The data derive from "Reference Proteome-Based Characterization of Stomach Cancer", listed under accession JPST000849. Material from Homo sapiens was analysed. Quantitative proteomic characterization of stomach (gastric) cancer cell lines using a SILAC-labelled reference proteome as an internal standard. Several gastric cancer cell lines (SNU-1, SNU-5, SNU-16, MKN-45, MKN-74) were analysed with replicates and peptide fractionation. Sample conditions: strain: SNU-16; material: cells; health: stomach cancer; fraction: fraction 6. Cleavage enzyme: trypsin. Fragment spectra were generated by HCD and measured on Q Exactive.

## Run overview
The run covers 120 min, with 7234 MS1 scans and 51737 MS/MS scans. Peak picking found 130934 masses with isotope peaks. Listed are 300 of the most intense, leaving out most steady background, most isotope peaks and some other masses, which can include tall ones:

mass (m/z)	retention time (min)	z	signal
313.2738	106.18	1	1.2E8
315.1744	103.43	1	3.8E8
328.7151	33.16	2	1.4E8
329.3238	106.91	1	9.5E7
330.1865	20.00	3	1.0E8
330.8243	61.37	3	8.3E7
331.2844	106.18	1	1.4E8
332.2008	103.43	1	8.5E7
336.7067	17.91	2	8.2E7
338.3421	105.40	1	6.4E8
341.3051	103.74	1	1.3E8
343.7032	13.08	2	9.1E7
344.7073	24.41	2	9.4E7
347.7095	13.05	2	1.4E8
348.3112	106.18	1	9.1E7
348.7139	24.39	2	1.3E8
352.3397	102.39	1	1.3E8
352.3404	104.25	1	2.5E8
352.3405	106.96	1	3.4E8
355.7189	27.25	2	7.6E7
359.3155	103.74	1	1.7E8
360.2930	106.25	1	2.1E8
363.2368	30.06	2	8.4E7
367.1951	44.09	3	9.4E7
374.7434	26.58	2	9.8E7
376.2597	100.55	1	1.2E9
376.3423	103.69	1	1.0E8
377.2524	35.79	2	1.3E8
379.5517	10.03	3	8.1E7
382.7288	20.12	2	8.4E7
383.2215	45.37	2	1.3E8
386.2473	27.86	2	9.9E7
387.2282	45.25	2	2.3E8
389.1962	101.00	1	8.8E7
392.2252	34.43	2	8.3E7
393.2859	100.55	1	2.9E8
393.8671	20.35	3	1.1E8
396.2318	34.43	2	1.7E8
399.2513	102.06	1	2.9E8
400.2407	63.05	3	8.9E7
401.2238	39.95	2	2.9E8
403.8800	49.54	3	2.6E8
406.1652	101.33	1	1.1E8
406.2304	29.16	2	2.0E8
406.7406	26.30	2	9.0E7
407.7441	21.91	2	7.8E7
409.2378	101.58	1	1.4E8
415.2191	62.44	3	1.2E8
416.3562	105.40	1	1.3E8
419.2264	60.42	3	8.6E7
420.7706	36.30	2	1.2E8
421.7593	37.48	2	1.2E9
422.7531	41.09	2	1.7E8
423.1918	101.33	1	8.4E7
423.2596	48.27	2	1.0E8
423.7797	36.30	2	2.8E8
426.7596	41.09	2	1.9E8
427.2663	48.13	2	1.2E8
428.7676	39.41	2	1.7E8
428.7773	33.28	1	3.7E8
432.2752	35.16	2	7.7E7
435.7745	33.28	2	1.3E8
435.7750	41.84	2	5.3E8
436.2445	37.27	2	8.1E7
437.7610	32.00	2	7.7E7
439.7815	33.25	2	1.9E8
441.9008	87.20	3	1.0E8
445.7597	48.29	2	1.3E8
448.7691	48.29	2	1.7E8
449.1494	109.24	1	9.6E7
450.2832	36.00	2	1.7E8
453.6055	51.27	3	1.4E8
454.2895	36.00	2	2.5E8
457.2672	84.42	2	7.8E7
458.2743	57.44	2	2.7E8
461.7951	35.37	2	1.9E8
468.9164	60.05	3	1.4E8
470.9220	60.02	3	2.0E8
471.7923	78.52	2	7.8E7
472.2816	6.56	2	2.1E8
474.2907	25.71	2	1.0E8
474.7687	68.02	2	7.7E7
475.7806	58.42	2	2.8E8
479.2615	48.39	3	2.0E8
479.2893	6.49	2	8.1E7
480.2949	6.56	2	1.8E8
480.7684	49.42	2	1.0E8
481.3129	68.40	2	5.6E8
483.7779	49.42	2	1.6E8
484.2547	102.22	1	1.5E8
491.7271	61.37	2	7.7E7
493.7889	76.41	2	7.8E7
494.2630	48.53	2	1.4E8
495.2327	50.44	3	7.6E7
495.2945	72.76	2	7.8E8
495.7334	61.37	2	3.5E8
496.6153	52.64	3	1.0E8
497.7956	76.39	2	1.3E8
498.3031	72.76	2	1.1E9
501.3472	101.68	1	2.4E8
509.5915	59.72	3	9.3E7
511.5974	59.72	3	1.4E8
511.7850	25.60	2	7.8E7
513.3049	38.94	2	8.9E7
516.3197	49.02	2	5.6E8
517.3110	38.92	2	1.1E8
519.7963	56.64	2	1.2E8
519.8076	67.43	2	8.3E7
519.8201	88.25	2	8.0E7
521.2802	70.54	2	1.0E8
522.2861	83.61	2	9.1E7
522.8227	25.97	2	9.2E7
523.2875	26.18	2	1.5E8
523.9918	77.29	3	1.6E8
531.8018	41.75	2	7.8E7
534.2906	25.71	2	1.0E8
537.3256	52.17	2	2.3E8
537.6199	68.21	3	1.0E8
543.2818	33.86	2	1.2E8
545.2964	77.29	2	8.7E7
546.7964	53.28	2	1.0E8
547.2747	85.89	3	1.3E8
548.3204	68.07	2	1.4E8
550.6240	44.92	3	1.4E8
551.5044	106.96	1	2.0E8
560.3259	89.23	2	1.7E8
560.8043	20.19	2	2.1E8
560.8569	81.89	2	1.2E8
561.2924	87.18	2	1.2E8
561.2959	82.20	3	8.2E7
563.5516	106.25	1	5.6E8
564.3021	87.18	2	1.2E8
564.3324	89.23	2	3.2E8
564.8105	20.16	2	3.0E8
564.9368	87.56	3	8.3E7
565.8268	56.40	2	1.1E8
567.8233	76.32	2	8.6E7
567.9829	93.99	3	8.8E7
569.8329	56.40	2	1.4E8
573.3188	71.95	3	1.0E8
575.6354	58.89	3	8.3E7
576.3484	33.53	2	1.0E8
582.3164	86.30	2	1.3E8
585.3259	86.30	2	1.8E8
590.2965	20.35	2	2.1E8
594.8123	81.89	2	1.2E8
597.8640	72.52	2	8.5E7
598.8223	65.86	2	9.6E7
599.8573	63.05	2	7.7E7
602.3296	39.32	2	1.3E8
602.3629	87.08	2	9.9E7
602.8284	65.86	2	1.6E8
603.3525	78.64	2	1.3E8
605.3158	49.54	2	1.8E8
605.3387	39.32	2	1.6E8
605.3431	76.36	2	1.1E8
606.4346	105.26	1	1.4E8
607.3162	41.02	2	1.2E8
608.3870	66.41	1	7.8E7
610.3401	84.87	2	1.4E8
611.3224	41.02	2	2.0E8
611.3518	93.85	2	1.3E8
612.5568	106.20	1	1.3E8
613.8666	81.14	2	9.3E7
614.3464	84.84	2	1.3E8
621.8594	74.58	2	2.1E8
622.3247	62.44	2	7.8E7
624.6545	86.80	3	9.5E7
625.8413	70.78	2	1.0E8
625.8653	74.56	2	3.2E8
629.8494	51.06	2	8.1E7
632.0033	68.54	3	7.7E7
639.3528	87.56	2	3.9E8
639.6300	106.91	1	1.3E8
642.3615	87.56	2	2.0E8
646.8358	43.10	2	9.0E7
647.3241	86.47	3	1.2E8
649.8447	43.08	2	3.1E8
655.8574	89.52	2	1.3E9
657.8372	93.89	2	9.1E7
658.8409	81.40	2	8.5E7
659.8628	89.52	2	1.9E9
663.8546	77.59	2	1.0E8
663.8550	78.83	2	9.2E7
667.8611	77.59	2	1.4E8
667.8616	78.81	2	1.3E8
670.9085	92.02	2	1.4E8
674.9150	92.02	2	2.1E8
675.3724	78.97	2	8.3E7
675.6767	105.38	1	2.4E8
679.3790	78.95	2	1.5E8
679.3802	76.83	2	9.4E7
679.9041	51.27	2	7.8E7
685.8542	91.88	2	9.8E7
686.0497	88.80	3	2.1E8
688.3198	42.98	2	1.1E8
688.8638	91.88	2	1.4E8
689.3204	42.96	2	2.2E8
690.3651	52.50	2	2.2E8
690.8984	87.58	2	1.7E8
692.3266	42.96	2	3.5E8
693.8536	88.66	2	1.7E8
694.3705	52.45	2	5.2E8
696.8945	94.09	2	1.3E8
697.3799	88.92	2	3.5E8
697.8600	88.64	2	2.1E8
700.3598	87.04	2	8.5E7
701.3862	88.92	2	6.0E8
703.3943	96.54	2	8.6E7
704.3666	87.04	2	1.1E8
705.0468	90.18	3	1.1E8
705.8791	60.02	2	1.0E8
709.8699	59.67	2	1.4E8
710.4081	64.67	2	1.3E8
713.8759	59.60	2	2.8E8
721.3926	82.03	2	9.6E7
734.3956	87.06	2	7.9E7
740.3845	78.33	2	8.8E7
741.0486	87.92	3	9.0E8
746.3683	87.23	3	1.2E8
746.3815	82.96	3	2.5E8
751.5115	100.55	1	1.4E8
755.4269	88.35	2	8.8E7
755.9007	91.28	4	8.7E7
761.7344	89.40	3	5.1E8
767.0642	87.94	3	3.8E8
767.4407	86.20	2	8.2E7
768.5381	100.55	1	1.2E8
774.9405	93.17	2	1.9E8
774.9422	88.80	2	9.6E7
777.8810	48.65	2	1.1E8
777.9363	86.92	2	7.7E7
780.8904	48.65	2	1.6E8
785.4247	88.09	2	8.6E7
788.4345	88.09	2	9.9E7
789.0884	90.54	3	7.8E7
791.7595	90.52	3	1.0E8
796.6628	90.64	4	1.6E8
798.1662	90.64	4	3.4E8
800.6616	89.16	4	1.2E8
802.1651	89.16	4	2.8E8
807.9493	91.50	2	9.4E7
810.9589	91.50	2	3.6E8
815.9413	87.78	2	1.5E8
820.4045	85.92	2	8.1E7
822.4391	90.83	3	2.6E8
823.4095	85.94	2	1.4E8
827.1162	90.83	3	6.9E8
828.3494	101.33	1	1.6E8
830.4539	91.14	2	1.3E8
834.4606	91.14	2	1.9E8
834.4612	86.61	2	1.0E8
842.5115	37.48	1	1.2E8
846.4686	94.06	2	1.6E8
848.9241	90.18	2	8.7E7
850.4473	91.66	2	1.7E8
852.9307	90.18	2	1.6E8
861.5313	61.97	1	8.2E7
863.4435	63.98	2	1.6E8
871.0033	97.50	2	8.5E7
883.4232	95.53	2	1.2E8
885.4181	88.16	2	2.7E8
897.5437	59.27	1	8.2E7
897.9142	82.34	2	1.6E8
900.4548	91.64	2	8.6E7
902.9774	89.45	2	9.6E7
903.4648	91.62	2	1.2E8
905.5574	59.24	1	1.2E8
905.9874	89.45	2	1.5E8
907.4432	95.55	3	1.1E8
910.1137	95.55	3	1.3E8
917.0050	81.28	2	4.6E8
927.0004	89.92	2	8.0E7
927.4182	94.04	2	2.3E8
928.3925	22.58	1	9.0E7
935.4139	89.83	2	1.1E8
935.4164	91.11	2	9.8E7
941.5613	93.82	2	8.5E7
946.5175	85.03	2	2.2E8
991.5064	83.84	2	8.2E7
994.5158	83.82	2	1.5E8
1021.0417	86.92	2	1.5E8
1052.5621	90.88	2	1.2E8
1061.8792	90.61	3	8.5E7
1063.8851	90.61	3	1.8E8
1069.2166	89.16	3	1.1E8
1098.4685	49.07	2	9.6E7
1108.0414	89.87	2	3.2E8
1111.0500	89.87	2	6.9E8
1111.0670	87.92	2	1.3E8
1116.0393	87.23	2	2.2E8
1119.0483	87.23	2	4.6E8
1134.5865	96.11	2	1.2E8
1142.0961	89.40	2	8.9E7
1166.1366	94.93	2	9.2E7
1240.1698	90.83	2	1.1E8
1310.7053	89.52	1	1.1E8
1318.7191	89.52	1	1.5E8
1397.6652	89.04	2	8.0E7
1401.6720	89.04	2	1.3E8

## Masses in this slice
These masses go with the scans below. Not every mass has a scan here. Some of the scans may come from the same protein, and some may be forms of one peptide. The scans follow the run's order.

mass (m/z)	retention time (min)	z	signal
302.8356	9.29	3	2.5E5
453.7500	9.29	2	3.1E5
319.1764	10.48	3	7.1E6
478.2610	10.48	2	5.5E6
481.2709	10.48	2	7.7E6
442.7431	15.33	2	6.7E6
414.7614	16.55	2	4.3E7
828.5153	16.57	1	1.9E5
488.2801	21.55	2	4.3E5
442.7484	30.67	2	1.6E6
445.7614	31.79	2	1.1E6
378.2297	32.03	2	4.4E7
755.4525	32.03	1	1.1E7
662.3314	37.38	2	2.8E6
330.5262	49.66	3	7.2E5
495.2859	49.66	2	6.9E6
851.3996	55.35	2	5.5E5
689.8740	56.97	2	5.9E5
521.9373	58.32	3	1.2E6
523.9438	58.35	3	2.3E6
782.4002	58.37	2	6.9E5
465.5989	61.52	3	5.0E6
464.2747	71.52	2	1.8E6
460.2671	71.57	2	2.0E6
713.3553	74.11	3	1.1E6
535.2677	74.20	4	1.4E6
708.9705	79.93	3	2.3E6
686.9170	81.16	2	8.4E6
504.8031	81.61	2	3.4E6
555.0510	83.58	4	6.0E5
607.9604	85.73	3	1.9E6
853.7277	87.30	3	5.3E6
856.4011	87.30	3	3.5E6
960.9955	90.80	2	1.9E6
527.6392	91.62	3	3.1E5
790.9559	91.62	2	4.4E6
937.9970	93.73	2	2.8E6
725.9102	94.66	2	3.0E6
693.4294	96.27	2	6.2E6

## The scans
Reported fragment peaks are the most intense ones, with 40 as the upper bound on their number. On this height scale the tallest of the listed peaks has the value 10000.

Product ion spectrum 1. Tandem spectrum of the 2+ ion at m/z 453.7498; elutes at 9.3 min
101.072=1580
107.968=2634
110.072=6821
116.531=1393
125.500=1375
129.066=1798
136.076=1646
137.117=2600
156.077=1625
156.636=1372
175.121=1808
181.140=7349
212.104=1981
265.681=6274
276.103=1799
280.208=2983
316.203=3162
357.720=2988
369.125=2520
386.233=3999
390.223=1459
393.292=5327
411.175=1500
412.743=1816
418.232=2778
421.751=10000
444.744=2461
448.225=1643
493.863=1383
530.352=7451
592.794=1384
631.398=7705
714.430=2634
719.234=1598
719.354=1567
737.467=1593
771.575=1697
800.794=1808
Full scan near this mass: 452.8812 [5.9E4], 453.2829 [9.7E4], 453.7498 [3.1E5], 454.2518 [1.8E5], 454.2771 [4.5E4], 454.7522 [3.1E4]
Possible sequences:
1. AGM[Oxidation]THIVR[Label:13C(6)] [near certain]
Protein: Large ribosomal subunit protein uL3 (RPL3, P39023)
Fragment matches: parent-CH4SO++ 421.751, y5 631.398, y4 530.352, y1 181.140, immonium H 110.072, y4++ 265.681, y3 393.292, y7-CH4SO++ 386.233, y5++ 316.203, y2 280.208, y7++ 418.232, parent-H2O++ 444.744, b3-CH4SO 212.104, b3 276.103, b2 129.066, a2 101.072

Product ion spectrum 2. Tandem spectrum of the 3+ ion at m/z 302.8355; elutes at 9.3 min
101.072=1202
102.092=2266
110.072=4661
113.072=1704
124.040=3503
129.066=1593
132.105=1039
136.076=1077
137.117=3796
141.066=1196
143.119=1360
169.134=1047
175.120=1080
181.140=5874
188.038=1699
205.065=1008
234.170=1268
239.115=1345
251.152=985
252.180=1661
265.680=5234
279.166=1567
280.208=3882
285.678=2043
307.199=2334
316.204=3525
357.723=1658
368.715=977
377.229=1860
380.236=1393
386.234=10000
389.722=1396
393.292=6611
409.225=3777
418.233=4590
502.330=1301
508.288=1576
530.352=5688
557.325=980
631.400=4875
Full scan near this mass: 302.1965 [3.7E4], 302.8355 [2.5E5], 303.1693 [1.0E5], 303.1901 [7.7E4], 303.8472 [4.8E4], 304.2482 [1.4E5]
The same neutral mass as scan 1, at another charge and at about the same time. Shared peaks include scan 1's y1, y2, y3, y4, y4++, y5, y5++ and y7++.
Possible sequences:
1. AGM[Oxidation]THIVR[Label:13C(6)] [near certain]
Protein: Large ribosomal subunit protein uL3 (RPL3, P39023)
Fragment matches: y7-CH4SO++ 386.234, y3 393.292, y1 181.140, y4 530.352, y4++ 265.680, y5 631.400, immonium H 110.072, y7++ 418.233, y2 280.208, y7-H2O++ 409.225, y5++ 316.204, y5-H2O++ 307.199, y6-CH4SO++ 357.723, b2 129.066, y6++ 389.722, internal TH 239.115, a2 101.072, internal GM[Oxidation] 205.065, internal HI 251.152

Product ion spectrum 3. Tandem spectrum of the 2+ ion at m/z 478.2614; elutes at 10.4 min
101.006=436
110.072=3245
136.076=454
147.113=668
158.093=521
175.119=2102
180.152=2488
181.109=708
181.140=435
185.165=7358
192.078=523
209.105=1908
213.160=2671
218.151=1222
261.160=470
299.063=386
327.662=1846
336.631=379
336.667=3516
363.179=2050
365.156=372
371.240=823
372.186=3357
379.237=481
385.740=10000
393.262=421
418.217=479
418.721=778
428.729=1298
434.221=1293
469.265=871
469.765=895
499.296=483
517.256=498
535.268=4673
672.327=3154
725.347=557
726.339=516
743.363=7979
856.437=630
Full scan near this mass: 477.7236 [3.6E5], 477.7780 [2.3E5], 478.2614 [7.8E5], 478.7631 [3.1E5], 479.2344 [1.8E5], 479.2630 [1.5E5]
Possible sequences:
1. VIAHTQMR [near certain]
Protein: Large ribosomal subunit protein uL3 (RPL3, P39023)
Fragment matches: y6 743.363, a2 185.165, y4 535.268, y5++ 336.667, y6++ 372.186, immonium H 110.072, y5 672.327, b2 213.160, y1 175.119, y6-H2O++ 363.179, internal AH 209.105, y5-H2O++ 327.662, y7++ 428.729, y3 434.221, internal AH-CO 181.109, y6-H2O 725.347, y1-NH3 158.093, y6-NH3 726.339, y4-H2O 517.256

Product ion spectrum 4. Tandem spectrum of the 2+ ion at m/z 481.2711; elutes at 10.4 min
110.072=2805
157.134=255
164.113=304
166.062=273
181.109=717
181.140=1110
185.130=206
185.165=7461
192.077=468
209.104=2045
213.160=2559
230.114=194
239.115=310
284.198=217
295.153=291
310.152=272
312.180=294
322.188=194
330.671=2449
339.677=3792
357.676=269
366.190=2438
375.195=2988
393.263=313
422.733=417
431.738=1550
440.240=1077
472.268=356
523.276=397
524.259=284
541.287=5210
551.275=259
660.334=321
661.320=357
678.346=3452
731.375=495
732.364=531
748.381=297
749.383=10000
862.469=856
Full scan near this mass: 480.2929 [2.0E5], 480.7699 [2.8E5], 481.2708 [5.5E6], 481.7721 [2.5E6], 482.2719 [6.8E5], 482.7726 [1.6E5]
Relative to scan 3, this peptide measures about 6.02 Da heavier. Shared peaks include that scan's b2. Shifted by that mass, divided by the ion's charge: scan 3's y1 to 181.140, y3 to 440.240, y4 to 541.287, y5 to 678.346, y5++ to 339.677.
Possible sequences:
1. VIAHTQMR[Label:13C(6)] [near certain]
Protein: Large ribosomal subunit protein uL3 (RPL3, P39023)
Fragment matches: y6 749.383, a2 185.165, y4 541.287, y5++ 339.677, y5 678.346, y6++ 375.195, immonium H 110.072, b2 213.160, y5-H2O++ 330.671, y6-H2O++ 366.190, internal AH 209.104, y7++ 431.738, y1 181.140, y3 440.240, y7 862.469, internal AH-CO 181.109, y6-NH3 732.364, y6-H2O 731.375, y7-H2O++ 422.733, y4-H2O 523.276, y5-NH3 661.320, parent-H2O++ 472.268, y5-H2O 660.334, internal HT 239.115, y1-NH3 164.113, y2 312.180, y2-NH3 295.153, y4-NH3 524.259, internal AHT 310.152, internal IA-CO 157.134, b3 284.198, internal IA 185.130, internal TQ 230.114, internal IAH 322.188

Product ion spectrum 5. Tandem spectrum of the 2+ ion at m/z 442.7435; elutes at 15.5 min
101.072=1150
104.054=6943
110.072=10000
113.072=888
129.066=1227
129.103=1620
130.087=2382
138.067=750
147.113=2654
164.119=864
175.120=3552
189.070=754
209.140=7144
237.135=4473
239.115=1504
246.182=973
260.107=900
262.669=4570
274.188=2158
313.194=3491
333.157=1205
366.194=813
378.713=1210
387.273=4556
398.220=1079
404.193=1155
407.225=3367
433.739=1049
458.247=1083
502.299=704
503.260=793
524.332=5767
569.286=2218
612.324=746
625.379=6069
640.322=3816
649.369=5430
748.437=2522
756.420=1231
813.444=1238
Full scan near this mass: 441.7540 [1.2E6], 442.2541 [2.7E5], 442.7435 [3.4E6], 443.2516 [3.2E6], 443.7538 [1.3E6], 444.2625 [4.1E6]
Against scan 2, this peptide measures about 22.01 Da lighter. Recurring here: scan 2's b2. Moved by the same mass, divided by the ion's charge: scan 2's y6++ to 378.713, y7++ to 407.225.
Possible sequences:
1. AGMTHIVR [near certain]
Protein: Large ribosomal subunit protein uL3 (RPL3, P39023)
Fragment matches: immonium H 110.072, immonium M 104.054, y5 625.379, y4 524.332, y4++ 262.669, y3 387.273, y1 175.120, y5++ 313.194, y7++ 407.225, y2 274.188, internal TH 239.115, y7 813.444, y6 756.420, b2 129.066, y6++ 378.713, a2 101.072, y7-H2O++ 398.220, parent-H2O++ 433.739, b3 260.107, internal GM 189.070
Looks chimeric with: HVFGQAVK (2+), giving y1 147.113, b2 237.135, y2 246.182, y5 502.299, b5 569.286, b6 640.322, y6 649.369, y7 748.437

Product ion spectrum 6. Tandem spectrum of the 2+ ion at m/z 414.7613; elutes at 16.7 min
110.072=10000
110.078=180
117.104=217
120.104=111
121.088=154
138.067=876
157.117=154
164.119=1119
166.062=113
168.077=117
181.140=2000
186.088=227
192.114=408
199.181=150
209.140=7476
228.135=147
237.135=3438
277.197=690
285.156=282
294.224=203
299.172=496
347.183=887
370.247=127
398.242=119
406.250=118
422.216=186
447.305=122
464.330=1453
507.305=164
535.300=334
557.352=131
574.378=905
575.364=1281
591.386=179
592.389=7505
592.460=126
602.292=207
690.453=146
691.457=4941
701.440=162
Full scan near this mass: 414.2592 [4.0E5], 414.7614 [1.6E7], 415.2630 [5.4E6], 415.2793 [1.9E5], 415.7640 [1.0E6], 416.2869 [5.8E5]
Possible sequences:
1. HVQGILR[Label:13C(6)] [near certain]
Protein: Putative small nuclear ribonucleoprotein G-like protein 15 (SNRPGP15, A8MWD9) (or a close relative)
Fragment matches: immonium H 110.072, y5 592.389, a2 209.140, y6 691.457, b2 237.135, y1 181.140, y4 464.330, y5-NH3 575.364, b3-H2O 347.183, y2-NH3 277.197, internal QGI 299.172, b5 535.300, internal VQG 285.156, internal QG 186.088, y2 294.224, b4 422.216, a5 507.305, internal VQ 228.135, y4-NH3 447.305, internal VQGI 398.242, parent-NH3++ 406.250

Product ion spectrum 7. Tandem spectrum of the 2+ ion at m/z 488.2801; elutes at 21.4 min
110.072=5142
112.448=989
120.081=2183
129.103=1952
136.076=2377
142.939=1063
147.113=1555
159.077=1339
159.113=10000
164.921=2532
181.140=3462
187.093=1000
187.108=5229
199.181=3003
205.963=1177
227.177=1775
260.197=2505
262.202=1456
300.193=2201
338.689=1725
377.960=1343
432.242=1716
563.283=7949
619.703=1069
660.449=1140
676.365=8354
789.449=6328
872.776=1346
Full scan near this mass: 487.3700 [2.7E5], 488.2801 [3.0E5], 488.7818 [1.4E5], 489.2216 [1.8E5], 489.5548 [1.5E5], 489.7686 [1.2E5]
Possible sequences:
1. SVIIMNHR[Label:13C(6)] [near certain]
Protein: Lysocardiolipin acyltransferase 1 (LCLAT1, Q6UWP7)
Fragment matches: a2 159.113, y5 676.365, y4 563.283, y6 789.449, b2 187.108, immonium H 110.072, y1 181.140, internal II-CO 199.181, b3 300.193, internal II 227.177, y5++ 338.689, y3 432.242

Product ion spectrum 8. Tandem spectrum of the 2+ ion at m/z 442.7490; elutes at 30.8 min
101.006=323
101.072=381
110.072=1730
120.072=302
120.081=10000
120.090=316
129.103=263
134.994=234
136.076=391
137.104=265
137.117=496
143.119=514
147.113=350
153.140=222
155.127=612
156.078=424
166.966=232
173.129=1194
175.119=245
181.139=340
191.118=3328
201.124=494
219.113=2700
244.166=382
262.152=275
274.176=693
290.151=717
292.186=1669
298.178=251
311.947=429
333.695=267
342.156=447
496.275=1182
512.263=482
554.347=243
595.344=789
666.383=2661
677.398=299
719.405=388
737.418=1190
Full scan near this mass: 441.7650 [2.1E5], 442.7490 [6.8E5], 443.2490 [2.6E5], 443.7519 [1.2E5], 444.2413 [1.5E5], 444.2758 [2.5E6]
Possible sequences:
1. FAAVGFHK[Label:13C(6)15N(2)] [near certain]
Protein: Estradiol 17-beta-dehydrogenase 11 (HSD17B11, Q8NBQ5)
Fragment matches: immonium F 120.081, a2 191.118, b2 219.113, y6 666.383, immonium H 110.072, y2 292.186, y7 737.418, y4 496.275, y5 595.344, b3 290.151, y2-H2O 274.176, y1 155.127, y1-H2O 137.117, internal GFH 342.156, a3 262.152, y6++ 333.695, y5++ 298.178

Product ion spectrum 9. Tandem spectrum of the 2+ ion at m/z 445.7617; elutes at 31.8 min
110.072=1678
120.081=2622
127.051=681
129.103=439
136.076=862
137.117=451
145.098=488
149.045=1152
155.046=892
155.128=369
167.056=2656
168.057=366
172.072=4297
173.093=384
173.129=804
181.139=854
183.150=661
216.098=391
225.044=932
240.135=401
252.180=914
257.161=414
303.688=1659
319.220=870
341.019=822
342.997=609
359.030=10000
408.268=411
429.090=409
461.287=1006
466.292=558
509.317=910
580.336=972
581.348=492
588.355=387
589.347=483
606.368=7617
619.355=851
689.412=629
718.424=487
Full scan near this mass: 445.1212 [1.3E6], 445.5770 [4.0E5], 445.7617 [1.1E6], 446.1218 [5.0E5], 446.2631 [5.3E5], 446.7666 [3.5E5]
Possible sequences:
1. GNIPTLNR[Label:13C(6)] [near certain]
Protein: Acetyl-CoA carboxylase 1 (ACACA, Q13085)
Fragment matches: y5 606.368, b2 172.072, y5++ 303.688, y4 509.317, b2-NH3 155.046, y1 181.139, y5-NH3 589.347, a3 257.161, y3 408.268, y5-H2O 588.355

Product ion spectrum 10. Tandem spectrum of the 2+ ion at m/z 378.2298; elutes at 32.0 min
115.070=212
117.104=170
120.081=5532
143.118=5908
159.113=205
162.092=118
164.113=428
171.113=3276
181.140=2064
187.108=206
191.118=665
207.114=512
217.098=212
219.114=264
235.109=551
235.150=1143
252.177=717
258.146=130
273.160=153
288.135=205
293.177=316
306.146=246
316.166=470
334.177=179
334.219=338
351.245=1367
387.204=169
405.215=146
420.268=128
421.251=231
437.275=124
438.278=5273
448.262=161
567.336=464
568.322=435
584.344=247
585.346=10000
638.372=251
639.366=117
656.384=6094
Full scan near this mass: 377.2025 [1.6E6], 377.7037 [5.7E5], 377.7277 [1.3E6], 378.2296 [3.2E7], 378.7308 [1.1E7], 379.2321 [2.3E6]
Possible sequences:
1. VAFSVAR[Label:13C(6)] [near certain]
Protein: Large ribosomal subunit protein uL3 (RPL3, P39023)
Fragment matches: y5 585.346, y6 656.384, a2 143.118, immonium F 120.081, y4 438.278, b2 171.113, y1 181.140, y3 351.245, y2-NH3 235.150, y2 252.177, internal AF-CO 191.118, internal FS 235.109, internal FS-CO 207.114, internal FSV-H2O 316.166, y5-H2O 567.336, y5-NH3 568.322, y1-NH3 164.113, y3-NH3 334.219, y5++ 293.177, internal AF 219.114, y6-H2O 638.372, internal AFS 306.146, y4-NH3 421.251, internal FS-H2O 217.098, internal SV 187.108, internal AFS-H2O 288.135, internal SV-CO 159.113, internal FSV 334.177, b4-H2O 387.204, b4 405.215, internal SVA 258.146, y4-H2O 420.268

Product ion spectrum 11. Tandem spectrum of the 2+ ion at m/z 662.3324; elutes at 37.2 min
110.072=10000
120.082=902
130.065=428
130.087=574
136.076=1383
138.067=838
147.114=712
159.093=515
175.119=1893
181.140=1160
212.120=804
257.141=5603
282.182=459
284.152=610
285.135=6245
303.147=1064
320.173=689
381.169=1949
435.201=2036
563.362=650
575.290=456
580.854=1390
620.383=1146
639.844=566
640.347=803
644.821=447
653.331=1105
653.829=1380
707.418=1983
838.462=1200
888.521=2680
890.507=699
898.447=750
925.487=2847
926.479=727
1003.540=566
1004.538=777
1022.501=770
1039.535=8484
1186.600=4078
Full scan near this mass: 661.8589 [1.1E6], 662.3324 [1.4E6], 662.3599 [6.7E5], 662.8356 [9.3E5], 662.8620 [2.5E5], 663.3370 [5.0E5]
Possible sequences:
1. HFNSMSGPATLR[Label:13C(6)] [near certain]
Protein: Acyl-coenzyme A thioesterase 9, mitochondrial (ACOT9, Q9Y305)
Fragment matches: immonium H 110.072, y10 1039.535, b2 285.135, a2 257.141, y11 1186.600, y9 925.487, y7 707.418, b3-H2O 381.169, parent-H2O++ 13C 653.829, y8 838.462, y1 181.140, y6 620.383, parent-H2O++ 653.331, immonium F 120.082, y10-NH3 1022.501, y5 563.362

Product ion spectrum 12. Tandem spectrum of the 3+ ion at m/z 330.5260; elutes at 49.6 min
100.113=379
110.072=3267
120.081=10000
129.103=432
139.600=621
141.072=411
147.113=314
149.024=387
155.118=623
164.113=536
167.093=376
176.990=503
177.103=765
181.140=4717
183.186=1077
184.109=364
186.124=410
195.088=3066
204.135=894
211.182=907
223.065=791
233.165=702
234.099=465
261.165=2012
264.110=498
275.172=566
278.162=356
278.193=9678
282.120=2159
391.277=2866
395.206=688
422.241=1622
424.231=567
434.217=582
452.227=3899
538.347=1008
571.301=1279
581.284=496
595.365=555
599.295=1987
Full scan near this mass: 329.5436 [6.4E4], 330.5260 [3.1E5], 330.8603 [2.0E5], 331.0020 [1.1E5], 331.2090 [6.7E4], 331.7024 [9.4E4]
Possible sequences:
1. HGSLGFLPR[Label:13C(6)] [near certain]
Protein: Large ribosomal subunit protein uL3 (RPL3, P39023)
Fragment matches: immonium F 120.081, y2 278.193, y1 181.140, b5 452.227, immonium H 110.072, b2 195.088, y3 391.277, b3 282.120, y2-NH3 261.165, b6 599.295, a6 571.301, y4 538.347, b4 395.206, y2++ 139.600, b5-H2O 434.217, a5 424.231, y5 595.365, y1-NH3 164.113, b3-H2O 264.110, b6-H2O 581.284, a2 167.093

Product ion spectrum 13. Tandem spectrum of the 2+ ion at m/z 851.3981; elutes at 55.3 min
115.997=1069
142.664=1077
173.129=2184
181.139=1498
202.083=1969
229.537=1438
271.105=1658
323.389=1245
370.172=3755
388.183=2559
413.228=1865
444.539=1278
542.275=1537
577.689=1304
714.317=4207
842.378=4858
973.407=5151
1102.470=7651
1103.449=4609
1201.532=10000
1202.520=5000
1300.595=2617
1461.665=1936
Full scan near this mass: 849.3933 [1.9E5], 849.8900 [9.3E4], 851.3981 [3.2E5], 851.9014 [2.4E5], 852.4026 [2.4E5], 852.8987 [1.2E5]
Possible sequences:
1. ISGGSVVEMQGDEMTR[Label:13C(6)] [near certain]
Protein: Isocitrate dehydrogenase [NADP] cytoplasmic (IDH1, O75874)
Fragment matches: y10 1201.532, y9 1102.470, y8 973.407, y7 842.378, y6 714.317, y11 1300.595, a2 173.129, internal SGG 202.083, y3 413.228, y4 542.275, y1 181.139

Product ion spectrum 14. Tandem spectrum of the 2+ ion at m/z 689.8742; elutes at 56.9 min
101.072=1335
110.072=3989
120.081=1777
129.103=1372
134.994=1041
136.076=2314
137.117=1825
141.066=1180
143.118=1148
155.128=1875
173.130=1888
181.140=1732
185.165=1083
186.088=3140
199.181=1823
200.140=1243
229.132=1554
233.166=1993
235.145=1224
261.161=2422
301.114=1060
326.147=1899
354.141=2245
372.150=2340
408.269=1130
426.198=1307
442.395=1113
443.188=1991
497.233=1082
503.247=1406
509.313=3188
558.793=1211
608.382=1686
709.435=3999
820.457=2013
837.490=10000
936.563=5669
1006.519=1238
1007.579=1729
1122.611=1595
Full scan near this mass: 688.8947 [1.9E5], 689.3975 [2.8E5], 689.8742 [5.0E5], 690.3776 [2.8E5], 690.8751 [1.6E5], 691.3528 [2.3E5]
Possible sequences:
1. AGGADAVQTVTGGLR[Label:13C(6)] [near certain]
Protein: EH domain-containing protein 4 (EHD4, Q9H223)
Fragment matches: y8 837.490, y9 936.563, y7 709.435, y5 509.313, b3 186.088, b5 372.150, b5-H2O 354.141, y8-NH3 820.457, b6 443.188, y1 181.140, y10 1007.579, y6 608.382, y11 1122.611, a2 101.072, y4 408.269, internal GGAD 301.114

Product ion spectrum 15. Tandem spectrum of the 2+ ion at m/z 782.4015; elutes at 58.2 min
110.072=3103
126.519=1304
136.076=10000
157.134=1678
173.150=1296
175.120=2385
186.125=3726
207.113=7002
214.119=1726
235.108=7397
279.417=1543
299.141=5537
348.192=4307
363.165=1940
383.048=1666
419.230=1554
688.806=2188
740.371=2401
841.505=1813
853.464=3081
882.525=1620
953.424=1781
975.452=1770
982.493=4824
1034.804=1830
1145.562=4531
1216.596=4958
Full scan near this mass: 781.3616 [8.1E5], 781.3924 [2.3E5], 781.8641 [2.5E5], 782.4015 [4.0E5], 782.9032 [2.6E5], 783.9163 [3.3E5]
Possible sequences:
1. AYIAYELNSVQHR [near certain]
Protein: Acetyl-CoA carboxylase 1 (ACACA, Q13085)
Fragment matches: immonium Y 136.076, b2 235.108, a2 207.113, y10 1216.596, y8 982.493, y9 1145.562, b3 348.192, immonium H 110.072, y7 853.464, y6 740.371, y1 175.120, b4 419.230

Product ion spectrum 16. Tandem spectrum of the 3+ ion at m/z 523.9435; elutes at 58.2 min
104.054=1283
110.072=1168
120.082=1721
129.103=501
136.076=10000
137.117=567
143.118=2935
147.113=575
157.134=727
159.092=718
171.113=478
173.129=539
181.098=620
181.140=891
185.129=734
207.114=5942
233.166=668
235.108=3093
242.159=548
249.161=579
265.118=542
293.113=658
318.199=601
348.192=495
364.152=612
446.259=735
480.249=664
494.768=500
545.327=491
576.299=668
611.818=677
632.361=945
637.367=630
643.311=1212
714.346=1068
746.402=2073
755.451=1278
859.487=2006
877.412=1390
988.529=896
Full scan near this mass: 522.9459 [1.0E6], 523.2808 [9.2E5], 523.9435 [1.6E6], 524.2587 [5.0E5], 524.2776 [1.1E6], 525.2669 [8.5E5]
Compared with scan 15, the neutral mass is about 6.02 Da heavier. Shared peaks include scan 15's b2 and b3. Moved by the same mass: scan 15's y1 to 181.140, y6 to 746.402, y7 to 859.487, y8 to 988.529.
Possible sequences:
1. AYIAYELNSVQHR[Label:13C(6)] [near certain]
Protein: Acetyl-CoA carboxylase 1 (ACACA, Q13085)
Fragment matches: immonium Y 136.076, a2 207.114, b2 235.108, y6 746.402, y7 859.487, immonium H 110.072, y5 632.361, y8 988.529, y1 181.140, y3 446.259, internal IA 185.129, internal IA-CO 157.134, y10++ 611.818, y9++ 576.299, internal YE 293.113, internal AYE 364.152, y2 318.199, internal YE-CO 265.118, y8++ 494.768, b3 348.192, y4 545.327

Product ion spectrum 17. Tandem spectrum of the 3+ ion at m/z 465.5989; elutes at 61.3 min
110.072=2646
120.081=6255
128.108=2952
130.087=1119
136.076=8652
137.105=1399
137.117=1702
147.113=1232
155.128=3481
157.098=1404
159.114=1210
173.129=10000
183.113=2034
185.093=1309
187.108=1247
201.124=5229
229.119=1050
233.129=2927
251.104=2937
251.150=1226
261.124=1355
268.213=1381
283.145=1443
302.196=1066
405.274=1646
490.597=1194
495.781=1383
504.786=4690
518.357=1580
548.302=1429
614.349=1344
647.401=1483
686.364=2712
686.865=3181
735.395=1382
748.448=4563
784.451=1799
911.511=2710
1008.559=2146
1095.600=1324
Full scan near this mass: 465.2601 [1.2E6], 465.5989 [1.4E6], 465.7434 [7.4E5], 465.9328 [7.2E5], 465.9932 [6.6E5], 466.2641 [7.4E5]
Possible sequences:
1. VTVSPYTEIHLK[Label:13C(6)15N(2)] [near certain]
Protein: N-myc-interactor (NMI, Q13287)
Fragment matches: a2 173.129, immonium Y 136.076, b2 201.124, y8++ 504.786, y6 748.448, y1 155.128, internal PY-CO 233.129, y7 911.511, immonium H 110.072, y8 1008.559, b2-H2O 183.113, y1-H2O 137.117, y3 405.274, y4 518.357, y5 647.401, y9++ 548.302, internal SP-CO 157.098, y8-H2O++ 495.781, y2 268.213, internal PY 261.124, y9 1095.600, internal SP 185.093, internal VS 187.108, internal IH 251.150, internal VS-CO 159.114

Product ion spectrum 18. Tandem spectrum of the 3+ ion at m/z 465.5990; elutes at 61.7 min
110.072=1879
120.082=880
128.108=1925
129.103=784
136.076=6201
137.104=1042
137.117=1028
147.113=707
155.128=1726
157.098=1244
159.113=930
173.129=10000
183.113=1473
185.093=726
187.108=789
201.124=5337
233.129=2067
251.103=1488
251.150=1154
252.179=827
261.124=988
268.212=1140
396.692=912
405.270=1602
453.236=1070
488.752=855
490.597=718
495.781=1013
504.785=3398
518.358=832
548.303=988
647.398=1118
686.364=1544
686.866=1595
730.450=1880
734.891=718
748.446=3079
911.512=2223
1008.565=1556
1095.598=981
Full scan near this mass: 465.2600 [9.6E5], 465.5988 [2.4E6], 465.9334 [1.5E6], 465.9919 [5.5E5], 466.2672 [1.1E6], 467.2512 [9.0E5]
Same precursor as scan 17 and at about the same time. The peaks in common include that scan's y4, y5, y6, y7, y8, y8++, y9 and y9++.
Possible sequences:
1. VTVSPYTEIHLK[Label:13C(6)15N(2)] [near certain]
Protein: N-myc-interactor (NMI, Q13287)
Fragment matches: a2 173.129, immonium Y 136.076, b2 201.124, y8++ 504.785, y6 748.446, y7 911.512, internal PY-CO 233.129, immonium H 110.072, y1 155.128, y3 405.270, y8 1008.565, b2-H2O 183.113, internal SP-CO 157.098, internal IH 251.150, y2 268.212, y5 647.398, y1-H2O 137.117, y8-H2O++ 495.781, internal PY 261.124, y9++ 548.303, y9 1095.598, internal VS-CO 159.113, y4 518.358, internal VS 187.108, internal SP 185.093

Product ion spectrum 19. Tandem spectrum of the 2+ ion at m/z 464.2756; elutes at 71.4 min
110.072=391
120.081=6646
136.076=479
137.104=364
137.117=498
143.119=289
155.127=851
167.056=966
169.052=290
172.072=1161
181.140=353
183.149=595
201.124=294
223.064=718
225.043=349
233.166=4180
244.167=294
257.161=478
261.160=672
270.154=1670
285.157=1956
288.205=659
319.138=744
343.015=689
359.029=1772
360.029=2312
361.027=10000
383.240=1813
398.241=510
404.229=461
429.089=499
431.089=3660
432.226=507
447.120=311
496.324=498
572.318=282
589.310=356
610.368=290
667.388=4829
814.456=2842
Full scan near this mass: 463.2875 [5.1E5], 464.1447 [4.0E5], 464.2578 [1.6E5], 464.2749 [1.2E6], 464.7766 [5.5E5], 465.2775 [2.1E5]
Possible sequences:
1. LFGNILDK[Label:13C(6)15N(2)] [near certain]
Protein: DNA (cytosine-5)-methyltransferase 1 (DNMT1, P26358)
Fragment matches: immonium F 120.081, y6 667.388, a2 233.166, y7 814.456, internal GNI 285.157, y3 383.240, y2 270.154, internal GN 172.072, y1 155.127, internal FGN 319.138, b2 261.160, internal GNIL 398.241, b4 432.226, y4 496.324, y1-H2O 137.117, a4 404.229, y5 610.368

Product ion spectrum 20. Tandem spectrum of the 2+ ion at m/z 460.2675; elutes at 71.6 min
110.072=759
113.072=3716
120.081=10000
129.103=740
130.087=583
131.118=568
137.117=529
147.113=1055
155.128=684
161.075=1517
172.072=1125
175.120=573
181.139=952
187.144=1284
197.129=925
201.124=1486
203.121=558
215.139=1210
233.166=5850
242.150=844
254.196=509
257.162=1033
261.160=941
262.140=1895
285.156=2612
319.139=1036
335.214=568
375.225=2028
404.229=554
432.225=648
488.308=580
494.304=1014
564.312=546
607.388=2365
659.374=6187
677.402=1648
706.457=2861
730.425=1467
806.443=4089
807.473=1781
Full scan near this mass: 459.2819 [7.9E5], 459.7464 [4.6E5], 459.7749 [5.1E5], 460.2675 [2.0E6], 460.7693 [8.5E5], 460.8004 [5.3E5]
Compared with scan 19, the neutral mass is about 8.02 Da lighter. Shared peaks include scan 19's b2 and b4. Shifted by that mass: scan 19's y1 to 147.113, y2 to 262.140, y3 to 375.225, y4 to 488.308, y6 to 659.374.
Possible sequences:
1. LFGNILDK [near certain]
Protein: DNA (cytosine-5)-methyltransferase 1 (DNMT1, P26358)
Fragment matches: immonium F 120.081, y6 659.374, a2 233.166, y7 806.443, internal GNI 285.156, y3 375.225, y2 262.140, internal GN 172.072, y1 147.113, internal FGN 319.139, b2 261.160, y1-H2O 129.103, b4 432.225, y1-NH3 130.087, y4 488.308, a4 404.229

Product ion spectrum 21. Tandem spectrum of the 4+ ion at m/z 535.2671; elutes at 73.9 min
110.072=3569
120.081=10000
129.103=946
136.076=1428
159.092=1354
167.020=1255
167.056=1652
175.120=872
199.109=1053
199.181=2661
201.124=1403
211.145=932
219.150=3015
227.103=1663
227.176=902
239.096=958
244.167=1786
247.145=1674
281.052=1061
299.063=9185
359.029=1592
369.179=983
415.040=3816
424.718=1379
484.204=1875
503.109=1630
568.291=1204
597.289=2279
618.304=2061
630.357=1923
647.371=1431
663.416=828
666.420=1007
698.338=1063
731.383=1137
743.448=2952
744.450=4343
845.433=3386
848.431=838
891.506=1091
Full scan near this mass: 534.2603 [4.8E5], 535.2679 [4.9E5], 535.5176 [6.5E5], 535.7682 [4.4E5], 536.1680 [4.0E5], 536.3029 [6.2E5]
Possible sequences:
1. LPEAADFGTTSSLHFVHM[Oxidation]R[Label:13C(6)] [toss-up]
Protein: G-rich sequence factor 1 (GRSF1, Q12849), if the peptide is right
Fragment matches: immonium F 120.081, immonium H 110.072, b6 597.289, internal PEAAD 484.204, y5-CH4SO 647.371, y6++ 424.718, y9++ 568.291, internal PEAA 369.179, b2 211.145, y6 848.431

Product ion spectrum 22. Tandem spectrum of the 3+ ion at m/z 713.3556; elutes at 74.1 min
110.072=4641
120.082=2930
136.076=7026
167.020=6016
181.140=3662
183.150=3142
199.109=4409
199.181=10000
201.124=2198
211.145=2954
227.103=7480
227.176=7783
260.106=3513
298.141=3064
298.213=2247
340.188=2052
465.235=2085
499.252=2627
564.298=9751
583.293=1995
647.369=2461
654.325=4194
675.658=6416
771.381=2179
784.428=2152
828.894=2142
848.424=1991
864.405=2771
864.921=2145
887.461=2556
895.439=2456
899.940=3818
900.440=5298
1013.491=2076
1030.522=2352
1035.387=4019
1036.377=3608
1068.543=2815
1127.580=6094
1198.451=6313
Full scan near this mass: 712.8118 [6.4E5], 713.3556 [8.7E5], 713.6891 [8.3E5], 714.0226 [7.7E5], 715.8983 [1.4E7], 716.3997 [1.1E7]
Possible sequences:
1. LPEAADFGTTSSLHFVHM[Oxidation]R[Label:13C(6)] [near certain]
Protein: G-rich sequence factor 1 (GRSF1, Q12849)
Fragment matches: y4 564.298, y18+++ 675.658, y16++ 13C 900.440, immonium H 110.072, y16++ 899.940, y1 181.140, a2 183.150, internal PEA 298.141, b2 211.145, immonium F 120.082, y15++ 864.405, y5-CH4SO 647.369, y8-H2O 1030.522, y13++ 771.381, y6-CH4SO 784.428, y14++ 828.894, y3 465.235, b3 340.188, y6 848.424

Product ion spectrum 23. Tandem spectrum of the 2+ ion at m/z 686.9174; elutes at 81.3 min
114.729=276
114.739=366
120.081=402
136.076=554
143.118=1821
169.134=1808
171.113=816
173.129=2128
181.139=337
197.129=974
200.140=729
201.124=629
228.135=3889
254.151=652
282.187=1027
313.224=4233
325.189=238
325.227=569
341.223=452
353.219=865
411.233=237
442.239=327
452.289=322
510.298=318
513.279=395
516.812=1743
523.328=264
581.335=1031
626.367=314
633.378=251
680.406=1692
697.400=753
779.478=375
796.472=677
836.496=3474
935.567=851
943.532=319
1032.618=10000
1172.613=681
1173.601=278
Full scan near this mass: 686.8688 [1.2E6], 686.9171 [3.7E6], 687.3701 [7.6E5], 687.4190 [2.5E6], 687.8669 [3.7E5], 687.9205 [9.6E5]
Possible sequences:
1. LGGIPVGVVAVETR[Label:13C(6)] [near certain]
Protein: Acetyl-CoA carboxylase 1 (ACACA, Q13085)
Fragment matches: y10 1032.618, a4 313.224, b3 228.135, y8 836.496, a2 143.118, internal PV-CO 169.134, y10++ 516.812, y6 680.406, y5 581.335, y2 282.187, internal PV 197.129, internal PVGV 353.219, y9 935.567, b2 171.113, a3 200.140, internal PVG 254.151, b4 341.223, y7 779.478, y1 181.139, internal PVGVV 452.289, y4 510.298, internal PVGVVA 523.328, internal GGIP 325.189, y3 411.233

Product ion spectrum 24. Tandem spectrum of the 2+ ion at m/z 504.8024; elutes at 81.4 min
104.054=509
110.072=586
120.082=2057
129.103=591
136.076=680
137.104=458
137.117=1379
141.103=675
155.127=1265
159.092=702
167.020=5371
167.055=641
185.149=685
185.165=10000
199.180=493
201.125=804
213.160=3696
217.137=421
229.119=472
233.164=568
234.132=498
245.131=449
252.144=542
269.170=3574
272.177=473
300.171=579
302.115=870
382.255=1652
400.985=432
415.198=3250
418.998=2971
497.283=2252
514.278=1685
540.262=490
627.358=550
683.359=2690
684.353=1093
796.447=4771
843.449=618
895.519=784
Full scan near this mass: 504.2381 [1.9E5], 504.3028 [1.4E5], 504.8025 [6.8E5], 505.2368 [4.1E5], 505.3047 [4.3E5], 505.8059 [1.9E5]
Possible sequences:
1. LVLWDINK[Label:13C(6)15N(2)] [near certain]
Protein: Estradiol 17-beta-dehydrogenase 11 (HSD17B11, Q8NBQ5) (or a close relative)
Fragment matches: a2 185.165, y6 796.447, b2 213.160, y2 269.170, internal LWD 415.198, y5 683.359, y4 497.283, y3 382.255, y1-H2O 137.117, y1 155.127, internal WD 302.115, internal DI-CO 201.125, y7 895.519, immonium W 159.092, internal LW 300.171, b5 627.358, y2-NH3 252.144, internal LW-CO 272.177, internal DI 229.119

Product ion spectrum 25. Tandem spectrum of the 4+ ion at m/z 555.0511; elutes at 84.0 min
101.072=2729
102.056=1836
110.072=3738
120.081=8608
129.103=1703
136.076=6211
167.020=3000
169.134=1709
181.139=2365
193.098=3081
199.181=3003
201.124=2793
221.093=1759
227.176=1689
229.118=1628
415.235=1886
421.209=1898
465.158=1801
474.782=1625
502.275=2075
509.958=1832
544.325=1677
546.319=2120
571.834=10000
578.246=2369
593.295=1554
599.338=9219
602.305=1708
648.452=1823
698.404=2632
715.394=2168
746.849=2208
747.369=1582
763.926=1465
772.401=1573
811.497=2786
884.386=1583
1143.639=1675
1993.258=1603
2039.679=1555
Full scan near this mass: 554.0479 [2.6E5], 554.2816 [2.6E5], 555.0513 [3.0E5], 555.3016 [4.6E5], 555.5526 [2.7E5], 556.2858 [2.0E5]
Possible sequences:
1. LDGYELPSSLPPHLVPPSHR[Label:13C(6)] [near certain]
Protein: EH domain-containing protein 4 (EHD4, Q9H223)
Fragment matches: y10++ 571.834, y5 599.338, immonium Y 136.076, immonium H 110.072, internal GY-CO 193.098, a2 201.124, y7 811.497, y6 698.404, b5 578.246, y1 181.139, y13++ 715.394, y4 502.275, immonium E 102.056, internal GY 221.093, internal PPHLV 544.325, b2 229.118, y8++ 474.782, y14++ 763.926

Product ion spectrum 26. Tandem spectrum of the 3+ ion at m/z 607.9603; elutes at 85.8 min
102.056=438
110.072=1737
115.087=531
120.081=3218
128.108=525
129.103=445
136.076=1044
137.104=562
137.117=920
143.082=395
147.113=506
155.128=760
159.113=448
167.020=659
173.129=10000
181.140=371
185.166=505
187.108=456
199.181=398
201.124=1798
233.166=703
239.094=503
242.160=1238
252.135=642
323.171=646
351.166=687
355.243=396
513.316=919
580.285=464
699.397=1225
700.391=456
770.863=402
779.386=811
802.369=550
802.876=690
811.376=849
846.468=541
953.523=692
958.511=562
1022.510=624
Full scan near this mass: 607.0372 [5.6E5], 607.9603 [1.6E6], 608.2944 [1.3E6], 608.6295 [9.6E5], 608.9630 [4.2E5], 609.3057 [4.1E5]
Possible sequences:
1. SIEDFAHSSFQM[Oxidation]ALSK[Label:13C(6)15N(2)] [likely]
Protein: Isocitrate dehydrogenase [NADP] cytoplasmic (IDH1, O75874), if the peptide is right
Fragment matches: a2 173.129, immonium F 120.081, b2 201.124, immonium H 110.072, y2 242.160, y1-H2O 137.117, y14++ 811.376, y1 155.128, y14-H2O++ 13C 802.876, y9 1022.510, y9-CH4SO 958.511, y14-H2O++ 802.369, y10++ 580.285, immonium E 102.056, y3 355.243

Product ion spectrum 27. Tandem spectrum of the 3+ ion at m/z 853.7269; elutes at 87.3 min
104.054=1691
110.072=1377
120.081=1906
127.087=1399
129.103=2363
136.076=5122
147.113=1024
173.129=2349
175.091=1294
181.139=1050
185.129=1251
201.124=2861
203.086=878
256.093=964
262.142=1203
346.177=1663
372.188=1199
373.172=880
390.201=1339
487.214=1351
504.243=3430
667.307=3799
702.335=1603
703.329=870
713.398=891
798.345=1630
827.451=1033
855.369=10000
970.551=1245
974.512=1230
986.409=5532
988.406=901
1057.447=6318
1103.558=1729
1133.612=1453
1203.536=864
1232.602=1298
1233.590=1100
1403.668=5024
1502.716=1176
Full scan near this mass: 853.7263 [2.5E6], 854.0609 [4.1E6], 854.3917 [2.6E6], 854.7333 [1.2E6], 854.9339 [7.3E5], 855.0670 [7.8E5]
Possible sequences:
1. VTYLVHNFEEGGGVAMGMYNQDK [near certain]
Protein: Isocitrate dehydrogenase [NADP] cytoplasmic (IDH1, O75874)
Fragment matches: y7 855.369, y9 1057.447, y8 986.409, immonium Y 136.076, b13 1403.668, y5 667.307, y4 504.243, b2 201.124, y1-H2O 129.103, a2 173.129, immonium F 120.081, b9 1103.558, immonium M 104.054, b3-H2O 346.177, y6 798.345, b13++ 702.335, immonium H 110.072, y4-NH3 487.214, y3 390.201, b10 1232.602, internal AM-CO 175.091, b8 974.512, y2 262.142, y3-H2O 372.188, b14 1502.716, b7 827.451, y1 147.113, b6 713.398, y3-NH3 373.172, internal AM 203.086

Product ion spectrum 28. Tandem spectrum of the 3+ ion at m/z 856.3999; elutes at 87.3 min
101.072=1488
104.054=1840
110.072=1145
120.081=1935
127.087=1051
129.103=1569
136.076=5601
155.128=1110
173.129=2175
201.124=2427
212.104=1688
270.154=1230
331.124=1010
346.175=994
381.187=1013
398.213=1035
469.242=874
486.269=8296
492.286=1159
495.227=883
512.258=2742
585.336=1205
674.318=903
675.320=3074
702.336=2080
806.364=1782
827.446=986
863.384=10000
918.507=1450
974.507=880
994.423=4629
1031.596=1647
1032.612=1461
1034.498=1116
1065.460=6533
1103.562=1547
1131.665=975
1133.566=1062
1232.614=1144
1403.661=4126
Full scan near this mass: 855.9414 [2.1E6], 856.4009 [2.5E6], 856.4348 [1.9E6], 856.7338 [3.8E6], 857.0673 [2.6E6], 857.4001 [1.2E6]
Against scan 27, the neutral mass is about 8.02 Da heavier. The peaks in common include that scan's b2, b7, b8, b9, b10, b13 and b13++. Shifted by that mass: scan 27's y1 to 155.128, y2 to 270.154, y3 to 398.213, y4 to 512.258, y5 to 675.320.
Possible sequences:
1. VTYLVHNFEEGGGVAMGMYNQDK[Label:13C(6)15N(2)] [near certain]
Protein: Isocitrate dehydrogenase [NADP] cytoplasmic (IDH1, O75874)
Fragment matches: y7 863.384, y9 1065.460, immonium Y 136.076, y8 994.423, b13 1403.661, y5 675.320, y4 512.258, b2 201.124, a2 173.129, b13++ 702.336, immonium F 120.081, immonium M 104.054, y6 806.364, b9 1103.562, immonium Q 101.072, y2 270.154, immonium H 110.072, b10 1232.614, y1 155.128, y3 398.213, y3-NH3 381.187, b3-H2O 346.175, b7 827.446, y4-NH3 495.227, b8 974.507

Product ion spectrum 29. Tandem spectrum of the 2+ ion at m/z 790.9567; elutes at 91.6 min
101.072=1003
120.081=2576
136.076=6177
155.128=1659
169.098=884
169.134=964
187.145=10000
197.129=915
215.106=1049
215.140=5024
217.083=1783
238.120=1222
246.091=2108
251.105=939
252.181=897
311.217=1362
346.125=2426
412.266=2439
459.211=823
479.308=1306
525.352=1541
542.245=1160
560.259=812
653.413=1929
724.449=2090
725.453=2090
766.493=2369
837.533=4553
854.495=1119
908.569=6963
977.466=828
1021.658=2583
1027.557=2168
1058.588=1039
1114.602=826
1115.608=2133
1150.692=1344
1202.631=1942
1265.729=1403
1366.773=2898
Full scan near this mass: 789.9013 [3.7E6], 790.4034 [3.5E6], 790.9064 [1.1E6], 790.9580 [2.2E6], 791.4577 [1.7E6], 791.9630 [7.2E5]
Possible sequences:
1. TLTDELAALQITGVK[Label:13C(6)15N(2)] [near certain]
Protein: Estradiol 17-beta-dehydrogenase 11 (HSD17B11, Q8NBQ5)
Fragment matches: a2 187.145, y9 908.569, b2 215.140, y8 837.533, y13 1366.773, y10 1021.658, y4 412.266, internal TDE 346.125, y7 766.493, y6 653.413, internal TD 217.083, y1 155.128, y5 525.352, y12 1265.729, y3 311.217, y11 1150.692, b5-H2O 542.245, immonium Q 101.072, b2-H2O 197.129, internal LTDE 459.211, b5 560.259

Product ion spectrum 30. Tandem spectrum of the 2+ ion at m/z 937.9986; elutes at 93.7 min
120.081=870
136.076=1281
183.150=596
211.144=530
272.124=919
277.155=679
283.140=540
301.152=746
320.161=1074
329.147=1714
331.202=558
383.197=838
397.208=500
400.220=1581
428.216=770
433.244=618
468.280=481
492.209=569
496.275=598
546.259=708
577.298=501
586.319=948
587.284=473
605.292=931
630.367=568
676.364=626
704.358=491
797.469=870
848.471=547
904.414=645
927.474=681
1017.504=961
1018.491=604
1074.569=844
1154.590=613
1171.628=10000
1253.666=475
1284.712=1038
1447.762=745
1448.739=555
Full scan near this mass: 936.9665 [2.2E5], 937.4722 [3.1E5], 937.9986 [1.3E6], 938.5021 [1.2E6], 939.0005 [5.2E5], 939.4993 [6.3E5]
Possible sequences:
1. VGDGVYLPPEAFTFNIK[Label:13C(6)15N(2)] [near certain]
Protein: DNA (cytosine-5)-methyltransferase 1 (DNMT1, P26358)
Fragment matches: y10 1171.628, b4 329.147, a5 400.220, immonium Y 136.076, internal GVY 320.161, y11 1284.712, y10++ 586.319, b3 272.124, immonium F 120.081, y9 1074.569, b5 428.216, a4 301.152, y12 1447.762, internal PEAFT 546.259, internal YL 277.155, a7 676.364, internal GVYL 433.244, y10-NH3 1154.590, internal LP-CO 183.150, y5 630.367, y7 848.471, internal LP 211.144, b7 704.358

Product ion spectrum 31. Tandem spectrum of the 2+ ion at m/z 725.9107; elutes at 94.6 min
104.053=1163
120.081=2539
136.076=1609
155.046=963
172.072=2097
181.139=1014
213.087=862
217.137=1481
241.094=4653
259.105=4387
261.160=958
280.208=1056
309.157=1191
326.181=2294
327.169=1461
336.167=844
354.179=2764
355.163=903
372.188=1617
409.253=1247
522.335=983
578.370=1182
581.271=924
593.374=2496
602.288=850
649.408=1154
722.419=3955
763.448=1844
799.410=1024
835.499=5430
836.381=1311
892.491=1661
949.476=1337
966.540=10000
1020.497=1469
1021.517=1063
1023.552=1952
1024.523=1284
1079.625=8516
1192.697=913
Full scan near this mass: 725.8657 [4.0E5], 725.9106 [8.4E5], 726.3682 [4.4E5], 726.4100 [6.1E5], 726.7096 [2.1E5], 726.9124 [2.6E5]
Possible sequences:
1. GNSIIMLEALER[Label:13C(6)]V [near certain]
Protein: Putative small nuclear ribonucleoprotein G-like protein 15 (SNRPGP15, A8MWD9) (or a close relative)
Fragment matches: y8 966.540, y9 1079.625, y7 835.499, b3-H2O 241.094, b3 259.105, y6 722.419, b4-H2O 354.179, y5 593.374, b2 172.072, b4 372.188, y3 409.253, immonium M 104.053, y2 280.208, y4 522.335, b2-NH3 155.046, y10 1192.697, b4-NH3 355.163

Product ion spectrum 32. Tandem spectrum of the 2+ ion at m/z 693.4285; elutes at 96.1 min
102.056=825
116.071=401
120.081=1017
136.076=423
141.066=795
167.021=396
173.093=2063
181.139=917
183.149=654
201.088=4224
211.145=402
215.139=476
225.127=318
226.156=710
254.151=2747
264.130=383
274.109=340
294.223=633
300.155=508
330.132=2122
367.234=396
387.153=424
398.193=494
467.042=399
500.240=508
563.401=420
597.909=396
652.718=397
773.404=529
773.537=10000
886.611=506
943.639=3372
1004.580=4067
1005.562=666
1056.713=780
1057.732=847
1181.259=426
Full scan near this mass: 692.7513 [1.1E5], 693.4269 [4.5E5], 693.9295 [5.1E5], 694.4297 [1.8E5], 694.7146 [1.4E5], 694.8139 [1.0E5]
Possible sequences:
1. AEELGLPILGVLR[Label:13C(6)] [near certain]
Protein: 3-ketoacyl-CoA thiolase, peroxisomal (ACAA1, P09110)
Fragment matches: y7 773.537, b2 201.088, y9 943.639, b3 330.132, a2 173.093, y1 181.139, immonium E 102.056, y10 1056.713, internal LP-CO 183.149, y2 294.223, b5 500.240, internal ELG 300.155, y8 886.611, y5 563.401, internal LP 211.145

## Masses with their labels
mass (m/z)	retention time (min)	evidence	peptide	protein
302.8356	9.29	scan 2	AGM[Oxidation]THIVR[Label:13C(6)]	RPL3
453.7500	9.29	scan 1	AGM[Oxidation]THIVR[Label:13C(6)]	RPL3
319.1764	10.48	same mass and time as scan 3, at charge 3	VIAHTQMR	RPL3
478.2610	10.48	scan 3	VIAHTQMR	RPL3
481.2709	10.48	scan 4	VIAHTQMR[Label:13C(6)]	RPL3
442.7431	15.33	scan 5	AGMTHIVR	RPL3
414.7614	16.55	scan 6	HVQGILR[Label:13C(6)]	SNRPGP15 (or a close relative)
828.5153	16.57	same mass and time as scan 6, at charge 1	HVQGILR[Label:13C(6)]	SNRPGP15 (or a close relative)
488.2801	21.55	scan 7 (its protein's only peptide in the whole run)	SVIIMNHR[Label:13C(6)]	LCLAT1 (rests on one peptide)
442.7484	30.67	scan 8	FAAVGFHK[Label:13C(6)15N(2)]	HSD17B11
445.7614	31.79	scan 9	GNIPTLNR[Label:13C(6)]	ACACA
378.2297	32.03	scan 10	VAFSVAR[Label:13C(6)]	RPL3
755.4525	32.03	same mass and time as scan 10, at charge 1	VAFSVAR[Label:13C(6)]	RPL3
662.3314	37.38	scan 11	HFNSMSGPATLR[Label:13C(6)]	ACOT9
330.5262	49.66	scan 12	HGSLGFLPR[Label:13C(6)]	RPL3
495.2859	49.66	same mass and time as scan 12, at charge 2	HGSLGFLPR[Label:13C(6)]	RPL3
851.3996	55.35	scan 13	ISGGSVVEMQGDEMTR[Label:13C(6)]	IDH1
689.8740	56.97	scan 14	AGGADAVQTVTGGLR[Label:13C(6)]	EHD4
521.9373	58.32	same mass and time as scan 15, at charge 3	AYIAYELNSVQHR	ACACA
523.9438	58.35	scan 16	AYIAYELNSVQHR[Label:13C(6)]	ACACA
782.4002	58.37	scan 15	AYIAYELNSVQHR	ACACA
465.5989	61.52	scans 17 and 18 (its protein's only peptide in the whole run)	VTVSPYTEIHLK[Label:13C(6)15N(2)]	NMI (rests on one peptide)
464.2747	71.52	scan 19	LFGNILDK[Label:13C(6)15N(2)]	DNMT1
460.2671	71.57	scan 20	LFGNILDK	DNMT1
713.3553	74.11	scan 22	LPEAADFGTTSSLHFVHM[Oxidation]R[Label:13C(6)]	GRSF1
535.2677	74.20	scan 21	LPEAADFGTTSSLHFVHM[Oxidation]R[Label:13C(6)] (only a guess)	GRSF1, if the peptide is right
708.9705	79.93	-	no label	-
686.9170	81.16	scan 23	LGGIPVGVVAVETR[Label:13C(6)]	ACACA
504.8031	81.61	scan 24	LVLWDINK[Label:13C(6)15N(2)]	HSD17B11 (or a close relative)
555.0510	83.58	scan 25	LDGYELPSSLPPHLVPPSHR[Label:13C(6)]	EHD4
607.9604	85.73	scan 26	SIEDFAHSSFQM[Oxidation]ALSK[Label:13C(6)15N(2)] (uncertain)	IDH1, if the peptide is right
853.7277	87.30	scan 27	VTYLVHNFEEGGGVAMGMYNQDK	IDH1
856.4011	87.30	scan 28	VTYLVHNFEEGGGVAMGMYNQDK[Label:13C(6)15N(2)]	IDH1
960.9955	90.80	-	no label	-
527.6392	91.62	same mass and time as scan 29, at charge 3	TLTDELAALQITGVK[Label:13C(6)15N(2)]	HSD17B11
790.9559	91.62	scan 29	TLTDELAALQITGVK[Label:13C(6)15N(2)]	HSD17B11
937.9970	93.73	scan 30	VGDGVYLPPEAFTFNIK[Label:13C(6)15N(2)]	DNMT1
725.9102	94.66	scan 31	GNSIIMLEALER[Label:13C(6)]V	SNRPGP15 (or a close relative)
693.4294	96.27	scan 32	AEELGLPILGVLR[Label:13C(6)]	ACAA1

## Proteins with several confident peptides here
- Scans 1, 2, 3, 4, 5, 10 and 12: 4 peptides of Large ribosomal subunit protein uL3 (RPL3, P39023). These scans cover residues 11-19, 51-58, 162-169 and 262-268 of its 403 residues.
- Scans 6 and 31: 2 peptides of Putative small nuclear ribonucleoprotein G-like protein 15 (SNRPGP15, A8MWD9). These scans cover residues 26-32 and 64-76 of its 76 residues. Each could also come from a close relative.
- Scans 8, 24 and 29: 3 peptides of Estradiol 17-beta-dehydrogenase 11 (HSD17B11, Q8NBQ5). These scans cover residues 63-70 and 190-212 of its 300 residues. 1 of the peptides could also come from a close relative.
- Scans 9, 15, 16 and 23: 3 peptides of Acetyl-CoA carboxylase 1 (ACACA, Q13085). These scans cover residues 1157-1169, 1192-1199 and 1978-1991 of its 2346 residues.
- Scans 13, 27 and 28: 2 peptides of Isocitrate dehydrogenase [NADP] cytoplasmic (IDH1, O75874). These scans cover residues 5-20 and 165-187 of its 414 residues. Scan 26 may belong here too.
- Scans 14 and 25: 2 peptides of EH domain-containing protein 4 (EHD4, Q9H223). These scans cover residues 15-29 and 515-534 of its 541 residues.
- Scans 19, 20 and 30: 2 peptides of DNA (cytosine-5)-methyltransferase 1 (DNMT1, P26358). These scans cover residues 935-951 and 1565-1572 of its 1616 residues.